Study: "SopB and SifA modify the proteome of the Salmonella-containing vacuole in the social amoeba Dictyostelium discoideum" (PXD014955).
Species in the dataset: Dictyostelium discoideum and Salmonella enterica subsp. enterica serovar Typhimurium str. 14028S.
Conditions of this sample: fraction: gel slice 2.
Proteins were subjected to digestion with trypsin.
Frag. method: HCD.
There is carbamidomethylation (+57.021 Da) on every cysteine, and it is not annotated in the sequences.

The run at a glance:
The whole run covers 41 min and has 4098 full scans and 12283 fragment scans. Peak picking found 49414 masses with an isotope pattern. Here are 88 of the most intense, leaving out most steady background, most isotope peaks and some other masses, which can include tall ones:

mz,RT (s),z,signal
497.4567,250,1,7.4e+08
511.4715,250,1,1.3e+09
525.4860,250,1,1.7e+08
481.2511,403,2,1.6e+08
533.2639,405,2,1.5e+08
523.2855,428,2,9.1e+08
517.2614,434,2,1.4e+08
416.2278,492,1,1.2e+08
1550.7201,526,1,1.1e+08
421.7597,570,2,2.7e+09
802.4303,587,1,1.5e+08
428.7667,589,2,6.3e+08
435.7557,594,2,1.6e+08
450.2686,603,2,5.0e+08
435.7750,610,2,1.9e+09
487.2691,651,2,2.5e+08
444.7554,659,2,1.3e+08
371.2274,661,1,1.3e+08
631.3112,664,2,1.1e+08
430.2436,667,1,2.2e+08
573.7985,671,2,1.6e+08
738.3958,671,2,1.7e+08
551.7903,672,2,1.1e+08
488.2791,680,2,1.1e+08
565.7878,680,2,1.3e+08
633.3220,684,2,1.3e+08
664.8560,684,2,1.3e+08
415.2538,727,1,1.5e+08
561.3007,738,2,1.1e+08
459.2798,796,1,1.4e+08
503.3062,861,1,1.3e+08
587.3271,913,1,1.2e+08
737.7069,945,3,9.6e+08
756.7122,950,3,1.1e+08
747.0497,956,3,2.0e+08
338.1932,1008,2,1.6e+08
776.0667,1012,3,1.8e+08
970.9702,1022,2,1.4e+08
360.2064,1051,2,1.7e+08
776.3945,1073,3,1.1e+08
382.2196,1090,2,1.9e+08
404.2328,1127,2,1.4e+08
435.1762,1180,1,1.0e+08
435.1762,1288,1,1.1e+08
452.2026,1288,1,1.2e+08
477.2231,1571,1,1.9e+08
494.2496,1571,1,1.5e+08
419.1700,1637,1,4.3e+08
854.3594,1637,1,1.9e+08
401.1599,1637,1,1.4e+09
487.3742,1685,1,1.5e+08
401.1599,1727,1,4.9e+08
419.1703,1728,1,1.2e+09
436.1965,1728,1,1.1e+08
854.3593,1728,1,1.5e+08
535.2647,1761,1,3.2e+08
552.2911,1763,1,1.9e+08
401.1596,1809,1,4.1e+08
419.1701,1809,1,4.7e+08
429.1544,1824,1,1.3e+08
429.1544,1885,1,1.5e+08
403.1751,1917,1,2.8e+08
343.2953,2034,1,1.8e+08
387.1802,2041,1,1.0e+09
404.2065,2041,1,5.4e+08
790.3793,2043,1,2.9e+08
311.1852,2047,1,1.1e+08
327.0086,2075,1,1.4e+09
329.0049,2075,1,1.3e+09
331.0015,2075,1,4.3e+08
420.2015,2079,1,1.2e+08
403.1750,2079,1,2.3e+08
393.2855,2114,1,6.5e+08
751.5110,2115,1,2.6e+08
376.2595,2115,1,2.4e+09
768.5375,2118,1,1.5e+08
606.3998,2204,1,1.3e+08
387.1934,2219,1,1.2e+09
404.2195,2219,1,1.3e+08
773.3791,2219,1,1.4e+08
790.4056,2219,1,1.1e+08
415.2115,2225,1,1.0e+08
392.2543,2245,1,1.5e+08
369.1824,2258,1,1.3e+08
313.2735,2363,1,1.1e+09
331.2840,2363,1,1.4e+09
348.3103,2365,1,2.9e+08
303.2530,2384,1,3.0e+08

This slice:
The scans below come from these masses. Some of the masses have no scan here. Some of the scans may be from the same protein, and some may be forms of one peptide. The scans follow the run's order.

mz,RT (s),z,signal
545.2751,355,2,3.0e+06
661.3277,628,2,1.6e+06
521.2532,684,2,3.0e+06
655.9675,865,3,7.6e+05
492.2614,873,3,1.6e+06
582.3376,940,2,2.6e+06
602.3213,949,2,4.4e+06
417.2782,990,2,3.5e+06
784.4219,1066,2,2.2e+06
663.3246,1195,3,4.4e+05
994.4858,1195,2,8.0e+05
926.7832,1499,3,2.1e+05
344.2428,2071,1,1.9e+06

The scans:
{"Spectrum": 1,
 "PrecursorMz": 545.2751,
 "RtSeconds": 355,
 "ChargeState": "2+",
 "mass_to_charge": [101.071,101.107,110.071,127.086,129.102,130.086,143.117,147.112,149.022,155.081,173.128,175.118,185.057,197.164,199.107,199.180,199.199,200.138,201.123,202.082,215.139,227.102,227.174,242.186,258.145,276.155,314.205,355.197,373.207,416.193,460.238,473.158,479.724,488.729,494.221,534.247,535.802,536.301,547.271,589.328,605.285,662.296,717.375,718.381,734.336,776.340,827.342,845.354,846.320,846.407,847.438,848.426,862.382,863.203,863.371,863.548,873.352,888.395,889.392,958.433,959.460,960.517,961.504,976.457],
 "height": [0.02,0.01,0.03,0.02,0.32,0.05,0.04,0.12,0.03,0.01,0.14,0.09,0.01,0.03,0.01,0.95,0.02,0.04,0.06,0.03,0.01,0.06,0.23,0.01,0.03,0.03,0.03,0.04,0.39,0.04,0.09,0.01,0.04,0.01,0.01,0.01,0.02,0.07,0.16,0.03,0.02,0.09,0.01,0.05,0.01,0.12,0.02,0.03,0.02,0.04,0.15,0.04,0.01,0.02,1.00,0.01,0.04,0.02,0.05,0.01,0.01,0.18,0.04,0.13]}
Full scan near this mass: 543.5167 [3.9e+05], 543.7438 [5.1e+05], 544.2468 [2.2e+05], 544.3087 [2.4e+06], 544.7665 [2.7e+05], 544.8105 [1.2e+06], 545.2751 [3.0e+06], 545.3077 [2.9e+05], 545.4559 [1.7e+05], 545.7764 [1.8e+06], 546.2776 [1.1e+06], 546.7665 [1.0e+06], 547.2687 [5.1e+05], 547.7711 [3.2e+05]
Suggested sequence: LLSNDSSPEK
Confidence: 99%
Identified fragments:
| m/z | ion |
|---|---|
| 101.107 | imm. K |
| 129.102 | y1-H2O |
| 130.086 | y1-NH3 |
| 147.112 | y1 |
| 173.128 | internal LS-CO |
| 199.107 | internal PE-CO |
| 199.180 | a2 |
| 201.123 | internal LS |
| 202.082 | internal SN |
| 227.102 | internal PE |
| 227.174 | b2 |
| 258.145 | y2-H2O |
| 276.155 | y2 |
| 314.205 | b3 |
| 355.197 | y3-H2O |
| 373.207 | y3 |
| 460.238 | y4 |
| 479.724 | y9-H2O^2 |
| 488.729 | y9^2 |
| 547.271 | y5 |
| 662.296 | y6 |
| 776.340 | y7 |
| 845.354 | y8-H2O |
| 863.371 | y8 |
| 976.457 | y9 |

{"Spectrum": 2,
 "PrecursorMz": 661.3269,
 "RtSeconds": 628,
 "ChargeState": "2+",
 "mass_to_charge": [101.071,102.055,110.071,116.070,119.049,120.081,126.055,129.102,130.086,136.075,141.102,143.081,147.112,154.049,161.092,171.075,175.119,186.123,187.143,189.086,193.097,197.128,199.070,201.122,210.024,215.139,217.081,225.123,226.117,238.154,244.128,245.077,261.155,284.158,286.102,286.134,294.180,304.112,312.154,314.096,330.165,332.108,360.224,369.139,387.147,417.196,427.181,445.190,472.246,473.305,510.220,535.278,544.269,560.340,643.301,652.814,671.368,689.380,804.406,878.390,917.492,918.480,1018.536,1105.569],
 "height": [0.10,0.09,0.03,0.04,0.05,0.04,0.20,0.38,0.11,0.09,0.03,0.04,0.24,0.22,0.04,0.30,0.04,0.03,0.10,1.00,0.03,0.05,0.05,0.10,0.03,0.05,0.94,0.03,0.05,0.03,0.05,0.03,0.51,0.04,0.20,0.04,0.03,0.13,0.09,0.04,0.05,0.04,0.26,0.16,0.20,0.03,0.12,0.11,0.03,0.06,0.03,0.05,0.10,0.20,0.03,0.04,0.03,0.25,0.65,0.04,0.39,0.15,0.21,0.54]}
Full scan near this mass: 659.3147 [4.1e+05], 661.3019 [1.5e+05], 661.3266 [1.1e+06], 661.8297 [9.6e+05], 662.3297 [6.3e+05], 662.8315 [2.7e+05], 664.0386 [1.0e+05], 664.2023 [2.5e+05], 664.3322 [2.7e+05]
Suggested sequence: SESTLDESLVNK
Confidence: 99%
Identified fragments:
| m/z | ion |
|---|---|
| 102.055 | imm. E |
| 129.102 | y1-H2O |
| 130.086 | y1-NH3 |
| 147.112 | y1 |
| 187.143 | internal TL-CO |
| 189.086 | a2 |
| 197.128 | internal TL-H2O |
| 199.070 | b2-H2O |
| 201.122 | internal SL |
| 215.139 | internal TL |
| 217.081 | b2 |
| 244.128 | y2-NH3 |
| 245.077 | internal DE |
| 261.155 | y2 |
| 286.102 | b3-H2O |
| 304.112 | b3 |
| 312.154 | internal TLD-H2O |
| 314.096 | internal DES-H2O |
| 330.165 | internal TLD |
| 332.108 | internal DES |
| 360.224 | y3 |
| 387.147 | b4-H2O |
| 417.196 | internal STLD |
| 445.190 | internal LDES |
| 473.305 | y4 |
| 560.340 | y5 |
| 652.814 | p-NH3^2 |
| 671.368 | y6-H2O |
| 689.380 | y6 |
| 804.406 | y7 |
| 917.492 | y8 |
| 1018.536 | y9 |
| 1105.569 | y10 |

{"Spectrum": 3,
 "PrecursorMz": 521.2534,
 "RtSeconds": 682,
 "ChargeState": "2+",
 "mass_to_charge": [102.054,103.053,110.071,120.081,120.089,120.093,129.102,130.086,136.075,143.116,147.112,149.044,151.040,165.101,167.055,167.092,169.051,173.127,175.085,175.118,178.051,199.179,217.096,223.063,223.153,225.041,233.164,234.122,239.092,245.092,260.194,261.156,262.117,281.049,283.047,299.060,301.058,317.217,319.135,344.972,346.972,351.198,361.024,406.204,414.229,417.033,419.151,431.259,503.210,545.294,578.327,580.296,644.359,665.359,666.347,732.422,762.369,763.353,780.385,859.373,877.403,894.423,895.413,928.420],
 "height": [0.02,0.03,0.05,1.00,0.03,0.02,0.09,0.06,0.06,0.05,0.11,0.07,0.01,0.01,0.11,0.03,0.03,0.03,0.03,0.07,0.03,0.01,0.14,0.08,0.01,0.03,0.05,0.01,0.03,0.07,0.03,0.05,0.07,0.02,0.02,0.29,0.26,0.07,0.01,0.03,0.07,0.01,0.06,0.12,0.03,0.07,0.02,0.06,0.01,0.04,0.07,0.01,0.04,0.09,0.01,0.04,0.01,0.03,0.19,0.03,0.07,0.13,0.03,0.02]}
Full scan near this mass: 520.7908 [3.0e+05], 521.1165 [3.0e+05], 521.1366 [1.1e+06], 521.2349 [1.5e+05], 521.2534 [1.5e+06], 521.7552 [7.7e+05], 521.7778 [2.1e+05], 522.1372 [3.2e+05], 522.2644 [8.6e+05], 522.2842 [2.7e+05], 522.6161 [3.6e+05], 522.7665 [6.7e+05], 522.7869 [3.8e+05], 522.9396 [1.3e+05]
Suggested sequence: FNDSFNGLK
Confidence: 99%
Identified fragments:
| m/z | ion |
|---|---|
| 120.081 | imm. F |
| 129.102 | y1-H2O |
| 130.086 | y1-NH3 |
| 147.112 | y1 |
| 234.122 | a2 |
| 245.092 | b2-NH3 |
| 260.194 | y2 |
| 262.117 | b2 |
| 317.217 | y3 |
| 414.229 | y4-NH3 |
| 431.259 | y4 |
| 578.327 | y5 |
| 665.359 | y6 |
| 762.369 | y7-H2O |
| 763.353 | y7-NH3 |
| 780.385 | y7 |
| 877.403 | y8-NH3 |
| 894.423 | y8 |

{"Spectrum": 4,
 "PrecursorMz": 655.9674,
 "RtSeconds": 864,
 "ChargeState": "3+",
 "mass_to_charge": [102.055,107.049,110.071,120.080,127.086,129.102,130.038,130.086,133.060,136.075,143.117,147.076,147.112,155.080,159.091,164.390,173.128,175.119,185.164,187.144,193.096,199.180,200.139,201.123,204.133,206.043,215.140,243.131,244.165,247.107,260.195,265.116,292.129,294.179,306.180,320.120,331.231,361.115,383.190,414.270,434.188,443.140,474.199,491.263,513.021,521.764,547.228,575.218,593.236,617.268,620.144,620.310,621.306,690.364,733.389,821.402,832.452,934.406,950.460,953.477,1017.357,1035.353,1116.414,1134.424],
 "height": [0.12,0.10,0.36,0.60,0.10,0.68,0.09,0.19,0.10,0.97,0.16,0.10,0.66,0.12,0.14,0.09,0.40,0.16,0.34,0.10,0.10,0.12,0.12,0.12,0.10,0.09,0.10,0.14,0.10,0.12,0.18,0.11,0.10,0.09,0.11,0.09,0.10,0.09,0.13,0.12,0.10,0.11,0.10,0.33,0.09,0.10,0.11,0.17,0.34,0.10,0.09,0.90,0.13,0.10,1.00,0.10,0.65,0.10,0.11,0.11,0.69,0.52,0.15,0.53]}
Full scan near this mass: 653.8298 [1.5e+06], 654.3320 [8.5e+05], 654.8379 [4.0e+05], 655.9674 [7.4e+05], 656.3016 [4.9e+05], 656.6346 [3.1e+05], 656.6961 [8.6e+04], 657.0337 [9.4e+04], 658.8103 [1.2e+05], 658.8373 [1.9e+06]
Suggested sequence: EYYHPDDDVVIECAIK
Confidence: 99%
Identified fragments:
| m/z | ion |
|---|---|
| 102.055 | a1 |
| 110.071 | imm. H |
| 129.102 | y1-H2O |
| 130.086 | y1-NH3 |
| 136.075 | imm. Y |
| 147.112 | y1 |
| 215.140 | internal IE-CO |
| 243.131 | internal IE |
| 260.195 | y2 |
| 265.116 | a2 |
| 331.231 | y3 |
| 361.115 | internal ECA |
| 443.140 | internal PDDD |
| 474.199 | internal IECA |
| 491.263 | y4 |
| 575.218 | b4-H2O |
| 593.236 | b4 |
| 617.268 | b10^2 |
| 620.310 | y5 |
| 733.389 | y6 |
| 832.452 | y7 |
| 1017.357 | b8-H2O |
| 1035.353 | b8 |
| 1116.414 | b9-H2O |
| 1134.424 | b9 |

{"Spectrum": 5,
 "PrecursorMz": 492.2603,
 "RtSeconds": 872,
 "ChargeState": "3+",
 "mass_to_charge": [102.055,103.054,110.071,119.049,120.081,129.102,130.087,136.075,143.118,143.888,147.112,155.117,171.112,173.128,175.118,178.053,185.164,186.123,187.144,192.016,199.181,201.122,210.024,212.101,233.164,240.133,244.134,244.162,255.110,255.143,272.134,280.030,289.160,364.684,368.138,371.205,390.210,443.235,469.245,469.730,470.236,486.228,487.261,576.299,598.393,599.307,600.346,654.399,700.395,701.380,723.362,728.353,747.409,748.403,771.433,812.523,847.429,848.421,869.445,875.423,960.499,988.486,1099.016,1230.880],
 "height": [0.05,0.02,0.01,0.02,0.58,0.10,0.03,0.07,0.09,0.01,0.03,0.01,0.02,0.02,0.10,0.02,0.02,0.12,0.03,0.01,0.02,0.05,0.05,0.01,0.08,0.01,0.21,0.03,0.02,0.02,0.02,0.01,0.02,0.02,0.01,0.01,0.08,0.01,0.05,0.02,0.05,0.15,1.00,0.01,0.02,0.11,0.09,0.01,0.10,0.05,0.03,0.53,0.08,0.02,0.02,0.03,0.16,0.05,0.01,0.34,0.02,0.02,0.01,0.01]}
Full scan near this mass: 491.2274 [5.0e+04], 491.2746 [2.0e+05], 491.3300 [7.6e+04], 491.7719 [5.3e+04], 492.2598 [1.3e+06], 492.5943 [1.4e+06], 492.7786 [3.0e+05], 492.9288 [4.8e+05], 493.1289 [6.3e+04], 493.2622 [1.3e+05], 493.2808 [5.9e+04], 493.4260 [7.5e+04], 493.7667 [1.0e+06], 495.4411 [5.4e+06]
Suggested sequence: DRVDIEFLPTNR
Confidence: 99%
Identified fragments:
| m/z | ion |
|---|---|
| 102.055 | imm. E |
| 120.081 | imm. F |
| 175.118 | y1 |
| 244.134 | y4^2 |
| 255.110 | b2-NH3 |
| 272.134 | b2 |
| 289.160 | y2 |
| 364.684 | b6^2 |
| 371.205 | b3 |
| 390.210 | y3 |
| 469.245 | y4-H2O |
| 470.236 | y4-NH3 |
| 486.228 | b4 |
| 487.261 | y4 |
| 599.307 | b5 |
| 600.346 | y5 |
| 728.353 | b6 |
| 747.409 | y6 |
| 847.429 | a7 |
| 875.423 | b7 |

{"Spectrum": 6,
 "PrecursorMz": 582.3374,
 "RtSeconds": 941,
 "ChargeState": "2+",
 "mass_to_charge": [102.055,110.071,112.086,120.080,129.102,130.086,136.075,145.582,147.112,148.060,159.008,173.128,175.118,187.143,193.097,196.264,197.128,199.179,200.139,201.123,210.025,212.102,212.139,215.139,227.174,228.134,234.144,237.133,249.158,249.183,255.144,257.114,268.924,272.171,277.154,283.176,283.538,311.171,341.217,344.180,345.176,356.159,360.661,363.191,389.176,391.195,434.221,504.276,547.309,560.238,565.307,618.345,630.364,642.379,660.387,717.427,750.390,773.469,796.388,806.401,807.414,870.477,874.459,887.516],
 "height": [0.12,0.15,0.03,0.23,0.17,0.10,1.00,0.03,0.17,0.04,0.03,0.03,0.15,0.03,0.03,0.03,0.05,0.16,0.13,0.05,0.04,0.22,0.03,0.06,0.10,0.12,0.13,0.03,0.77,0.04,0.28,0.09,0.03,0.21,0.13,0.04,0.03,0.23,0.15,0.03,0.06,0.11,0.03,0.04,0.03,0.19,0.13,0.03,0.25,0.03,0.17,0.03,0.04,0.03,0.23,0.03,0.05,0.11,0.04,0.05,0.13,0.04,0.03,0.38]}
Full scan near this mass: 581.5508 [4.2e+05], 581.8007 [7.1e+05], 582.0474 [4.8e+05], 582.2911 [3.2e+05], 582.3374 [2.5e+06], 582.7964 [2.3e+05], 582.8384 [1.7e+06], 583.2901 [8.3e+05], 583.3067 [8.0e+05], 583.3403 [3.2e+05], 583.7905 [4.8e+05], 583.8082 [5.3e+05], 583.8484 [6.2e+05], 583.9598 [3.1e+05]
Suggested sequence: YLNLILAESK
Confidence: 99%
Identified fragments:
| m/z | ion |
|---|---|
| 102.055 | imm. E |
| 129.102 | y1-H2O |
| 130.086 | y1-NH3 |
| 136.075 | imm. Y |
| 147.112 | y1 |
| 199.179 | internal LI-CO |
| 200.139 | internal LN-CO |
| 227.174 | internal LI |
| 228.134 | internal LN |
| 234.144 | y2 |
| 249.158 | a2 |
| 277.154 | b2 |
| 341.217 | internal LNL |
| 345.176 | y3-H2O |
| 363.191 | y3 |
| 391.195 | b3 |
| 434.221 | y4 |
| 504.276 | b4 |
| 547.309 | y5 |
| 642.379 | y6-H2O |
| 660.387 | y6 |
| 773.469 | y7 |
| 870.477 | y8-NH3 |
| 887.516 | y8 |

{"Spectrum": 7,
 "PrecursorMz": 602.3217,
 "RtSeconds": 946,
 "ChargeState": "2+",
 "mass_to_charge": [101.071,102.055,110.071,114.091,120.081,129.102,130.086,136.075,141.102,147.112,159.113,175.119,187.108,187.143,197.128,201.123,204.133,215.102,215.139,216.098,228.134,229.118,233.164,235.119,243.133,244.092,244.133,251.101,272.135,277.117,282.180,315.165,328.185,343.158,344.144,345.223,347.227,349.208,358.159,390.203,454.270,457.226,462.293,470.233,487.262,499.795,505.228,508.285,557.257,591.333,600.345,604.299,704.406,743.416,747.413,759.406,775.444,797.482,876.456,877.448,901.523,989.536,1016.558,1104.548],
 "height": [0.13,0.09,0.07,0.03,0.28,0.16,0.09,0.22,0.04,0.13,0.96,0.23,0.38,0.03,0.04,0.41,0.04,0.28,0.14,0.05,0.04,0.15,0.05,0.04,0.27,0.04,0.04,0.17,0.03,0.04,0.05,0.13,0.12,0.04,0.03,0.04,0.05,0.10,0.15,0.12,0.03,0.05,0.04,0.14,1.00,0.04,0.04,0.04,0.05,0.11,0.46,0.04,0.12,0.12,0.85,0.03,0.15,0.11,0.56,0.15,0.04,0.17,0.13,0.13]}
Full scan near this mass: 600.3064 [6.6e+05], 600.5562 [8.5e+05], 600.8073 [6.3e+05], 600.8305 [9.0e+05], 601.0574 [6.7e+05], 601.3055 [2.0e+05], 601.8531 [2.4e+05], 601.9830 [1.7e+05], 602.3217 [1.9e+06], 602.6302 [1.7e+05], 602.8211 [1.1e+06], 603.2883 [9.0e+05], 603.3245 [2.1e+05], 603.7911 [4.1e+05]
Against scan 5, this peptide measures about 271.13 Da lighter. Recurring here: that scan's y1, y3, y4, y5 and y6. Moved by the same mass: scan 5's b4 to 215.102 (b2 here), b5 to 328.185 (b3 here), b6 to 457.226 (b4 here), b7 to 604.299 (b5 here).
Suggested sequence: VDIEFLPTNR
Confidence: 99%
Identified fragments:
| m/z | ion |
|---|---|
| 102.055 | imm. E |
| 120.081 | imm. F |
| 175.119 | y1 |
| 187.108 | a2 |
| 201.123 | internal DI-CO |
| 215.102 | b2 |
| 215.139 | internal IE-CO |
| 216.098 | internal TN |
| 229.118 | internal DI |
| 243.133 | internal IE |
| 272.135 | y2-NH3 |
| 277.117 | internal EF |
| 328.185 | b3 |
| 358.159 | internal DIE |
| 390.203 | y3 |
| 457.226 | b4 |
| 470.233 | y4-NH3 |
| 487.262 | y4 |
| 505.228 | internal DIEF |
| 600.345 | y5 |
| 604.299 | b5 |
| 747.413 | y6 |
| 876.456 | y7 |
| 989.536 | y8 |
| 1104.548 | y9 |

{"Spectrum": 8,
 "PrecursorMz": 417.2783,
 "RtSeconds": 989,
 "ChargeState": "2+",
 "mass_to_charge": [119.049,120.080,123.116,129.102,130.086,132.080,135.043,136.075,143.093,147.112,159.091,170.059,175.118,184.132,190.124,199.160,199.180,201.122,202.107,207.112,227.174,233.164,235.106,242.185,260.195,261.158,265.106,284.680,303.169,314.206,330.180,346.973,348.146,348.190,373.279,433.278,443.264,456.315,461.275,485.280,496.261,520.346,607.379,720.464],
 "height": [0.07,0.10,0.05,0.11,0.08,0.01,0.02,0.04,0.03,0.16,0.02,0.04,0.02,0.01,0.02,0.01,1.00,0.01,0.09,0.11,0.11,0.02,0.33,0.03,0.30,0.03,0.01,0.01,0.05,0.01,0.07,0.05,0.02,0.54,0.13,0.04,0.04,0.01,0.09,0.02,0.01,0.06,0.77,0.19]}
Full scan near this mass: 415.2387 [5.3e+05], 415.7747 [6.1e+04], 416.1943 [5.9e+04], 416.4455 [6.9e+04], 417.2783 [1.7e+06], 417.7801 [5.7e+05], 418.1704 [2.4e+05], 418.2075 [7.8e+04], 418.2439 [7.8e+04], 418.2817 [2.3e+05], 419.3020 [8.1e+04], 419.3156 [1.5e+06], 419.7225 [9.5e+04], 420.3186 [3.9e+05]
Suggested sequence: LISFLLK
Confidence: 99%
Identified fragments:
| m/z | ion |
|---|---|
| 120.080 | imm. F |
| 129.102 | y1-H2O |
| 130.086 | y1-NH3 |
| 147.112 | y1 |
| 199.180 | a2 |
| 201.122 | internal IS |
| 207.112 | internal SF-CO |
| 227.174 | b2 |
| 233.164 | internal FL-CO |
| 235.106 | internal SF |
| 242.185 | y2-H2O |
| 260.195 | y2 |
| 261.158 | internal FL |
| 314.206 | b3 |
| 330.180 | internal ISF-H2O |
| 348.190 | internal ISF |
| 373.279 | y3 |
| 433.278 | a4 |
| 443.264 | b4-H2O |
| 461.275 | b4 |
| 520.346 | y4 |
| 607.379 | y5 |
| 720.464 | y6 |

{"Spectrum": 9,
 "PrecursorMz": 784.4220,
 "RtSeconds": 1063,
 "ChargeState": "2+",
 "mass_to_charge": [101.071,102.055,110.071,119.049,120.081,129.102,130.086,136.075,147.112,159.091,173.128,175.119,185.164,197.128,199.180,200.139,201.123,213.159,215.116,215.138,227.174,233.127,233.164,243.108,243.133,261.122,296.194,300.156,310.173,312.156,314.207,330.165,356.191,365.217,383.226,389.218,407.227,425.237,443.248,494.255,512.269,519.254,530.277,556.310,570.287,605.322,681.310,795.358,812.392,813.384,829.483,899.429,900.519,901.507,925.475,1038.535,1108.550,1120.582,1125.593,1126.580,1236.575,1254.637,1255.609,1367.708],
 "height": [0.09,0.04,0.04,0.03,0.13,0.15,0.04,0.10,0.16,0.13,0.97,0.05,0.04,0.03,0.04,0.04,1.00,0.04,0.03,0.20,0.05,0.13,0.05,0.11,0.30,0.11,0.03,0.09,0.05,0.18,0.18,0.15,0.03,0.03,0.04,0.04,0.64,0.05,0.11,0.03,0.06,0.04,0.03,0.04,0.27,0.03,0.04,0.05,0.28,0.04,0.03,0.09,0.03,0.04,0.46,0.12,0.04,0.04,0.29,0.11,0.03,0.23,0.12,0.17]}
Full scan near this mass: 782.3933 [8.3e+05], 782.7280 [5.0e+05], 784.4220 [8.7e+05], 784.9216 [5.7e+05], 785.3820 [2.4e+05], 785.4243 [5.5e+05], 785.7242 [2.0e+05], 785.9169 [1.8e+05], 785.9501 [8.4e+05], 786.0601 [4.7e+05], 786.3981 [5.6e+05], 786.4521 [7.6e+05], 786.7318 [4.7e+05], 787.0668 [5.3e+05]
Suggested sequence: TVIESIINQYPYK
Confidence: 99%
Identified fragments:
| m/z | ion |
|---|---|
| 101.071 | imm. Q |
| 102.055 | imm. E |
| 129.102 | y1-H2O |
| 130.086 | y1-NH3 |
| 136.075 | imm. Y |
| 147.112 | y1 |
| 173.128 | a2 |
| 185.164 | internal VI-CO |
| 199.180 | internal II-CO |
| 201.123 | b2 |
| 213.159 | internal VI |
| 215.138 | internal IE-CO |
| 227.174 | internal II |
| 233.127 | internal YP-CO |
| 243.108 | internal NQ |
| 243.133 | internal IE |
| 261.122 | internal YP |
| 296.194 | b3-H2O |
| 310.173 | y2 |
| 312.156 | internal IES-H2O |
| 314.207 | b3 |
| 330.165 | internal IES |
| 356.191 | internal INQ |
| 389.218 | y3-H2O |
| 407.227 | y3 |
| 425.237 | b4-H2O |
| 443.248 | b4 |
| 512.269 | b5-H2O |
| 519.254 | internal INQY |
| 530.277 | b5 |
| 570.287 | y4 |
| 795.358 | y6-NH3 |
| 812.392 | y6 |
| 925.475 | y7 |
| 1108.550 | y9-NH3 |
| 1125.593 | y9 |
| 1254.637 | y10 |
| 1367.708 | y11 |

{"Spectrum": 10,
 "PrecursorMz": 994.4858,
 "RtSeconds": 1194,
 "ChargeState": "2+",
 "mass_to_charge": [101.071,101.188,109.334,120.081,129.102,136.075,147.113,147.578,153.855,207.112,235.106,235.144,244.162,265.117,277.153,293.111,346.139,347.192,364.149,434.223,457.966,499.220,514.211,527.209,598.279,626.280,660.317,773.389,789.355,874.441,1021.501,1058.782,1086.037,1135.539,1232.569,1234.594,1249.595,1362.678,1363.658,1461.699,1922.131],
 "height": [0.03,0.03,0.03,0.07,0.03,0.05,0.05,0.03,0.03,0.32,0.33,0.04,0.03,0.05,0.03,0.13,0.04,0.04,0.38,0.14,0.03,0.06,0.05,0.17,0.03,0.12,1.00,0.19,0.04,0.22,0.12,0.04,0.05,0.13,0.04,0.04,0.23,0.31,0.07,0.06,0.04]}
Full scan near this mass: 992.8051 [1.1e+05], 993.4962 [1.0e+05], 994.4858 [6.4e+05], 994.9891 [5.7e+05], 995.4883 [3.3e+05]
Suggested sequence: SFEYVLNNFTLPESAEK
Confidence: 99%
Identified fragments:
| m/z | ion |
|---|---|
| 120.081 | imm. F |
| 129.102 | y1-H2O |
| 136.075 | imm. Y |
| 147.113 | y1 |
| 207.112 | a2 |
| 235.106 | b2 |
| 265.117 | internal EY-CO |
| 293.111 | internal EY |
| 346.139 | b3-H2O |
| 347.192 | y3 |
| 364.149 | b3 |
| 434.223 | y4 |
| 499.220 | a4 |
| 514.211 | internal PESAE |
| 527.209 | b4 |
| 598.279 | a5 |
| 626.280 | b5 |
| 660.317 | y6 |
| 773.389 | y7 |
| 874.441 | y8 |
| 1021.501 | y9 |
| 1135.539 | y10 |
| 1232.569 | y11-NH3 |
| 1249.595 | y11 |
| 1362.678 | y12 |

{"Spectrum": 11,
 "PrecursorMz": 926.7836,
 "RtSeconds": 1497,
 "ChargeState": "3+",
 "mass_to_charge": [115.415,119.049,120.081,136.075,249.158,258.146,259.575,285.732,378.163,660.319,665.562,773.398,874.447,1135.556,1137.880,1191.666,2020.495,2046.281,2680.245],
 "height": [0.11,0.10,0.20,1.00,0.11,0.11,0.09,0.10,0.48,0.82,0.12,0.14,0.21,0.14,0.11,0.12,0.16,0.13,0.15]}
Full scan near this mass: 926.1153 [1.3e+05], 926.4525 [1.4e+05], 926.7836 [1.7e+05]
Suggested sequence: VDYISPNSFEYVLNNFTLPESAEK via the M+2 peak
Confidence: 55%
Lower-ranked matches: something unlisted (confidence 45%)
Identified fragments:
| m/z | ion |
|---|---|
| 120.081 | imm. F |
| 136.075 | imm. Y |
| 258.146 | y2-H2O |
| 378.163 | b3 |
| 660.319 | y6 |
| 773.398 | y7 |
| 874.447 | y8 |
| 1135.556 | y10 |

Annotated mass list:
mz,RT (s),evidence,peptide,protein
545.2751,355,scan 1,LLSNDSSPEK,abpF
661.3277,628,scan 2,SESTLDESLVNK,abpF
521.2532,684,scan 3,FNDSFNGLK,abpF
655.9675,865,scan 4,EYYHPDDDVVIECAIK,abpF
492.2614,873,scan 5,DRVDIEFLPTNR,abpF
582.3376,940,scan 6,YLNLILAESK,abpF
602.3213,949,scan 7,VDIEFLPTNR,abpF
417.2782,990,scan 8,LISFLLK,abpF
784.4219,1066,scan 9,TVIESIINQYPYK,abpF
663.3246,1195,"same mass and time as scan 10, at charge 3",SFEYVLNNFTLPESAEK,abpF
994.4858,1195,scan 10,SFEYVLNNFTLPESAEK,abpF
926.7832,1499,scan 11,VDYISPNSFEYVLNNFTLPESAEK via the M+2 peak (uncertain),"abpF, if the peptide is right"
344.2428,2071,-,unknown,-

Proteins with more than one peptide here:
- Scans 1, 2, 3, 4, 5, 6, 7, 8, 9 and 10: 10 peptides of Actin-binding protein F (abpF, Q54ET6). These scans cover residues 163-174, 176-188, 196-212, 364-372, 382-388, 408-427 and 443-470 of its 2364 residues. Scan 11 may belong here too.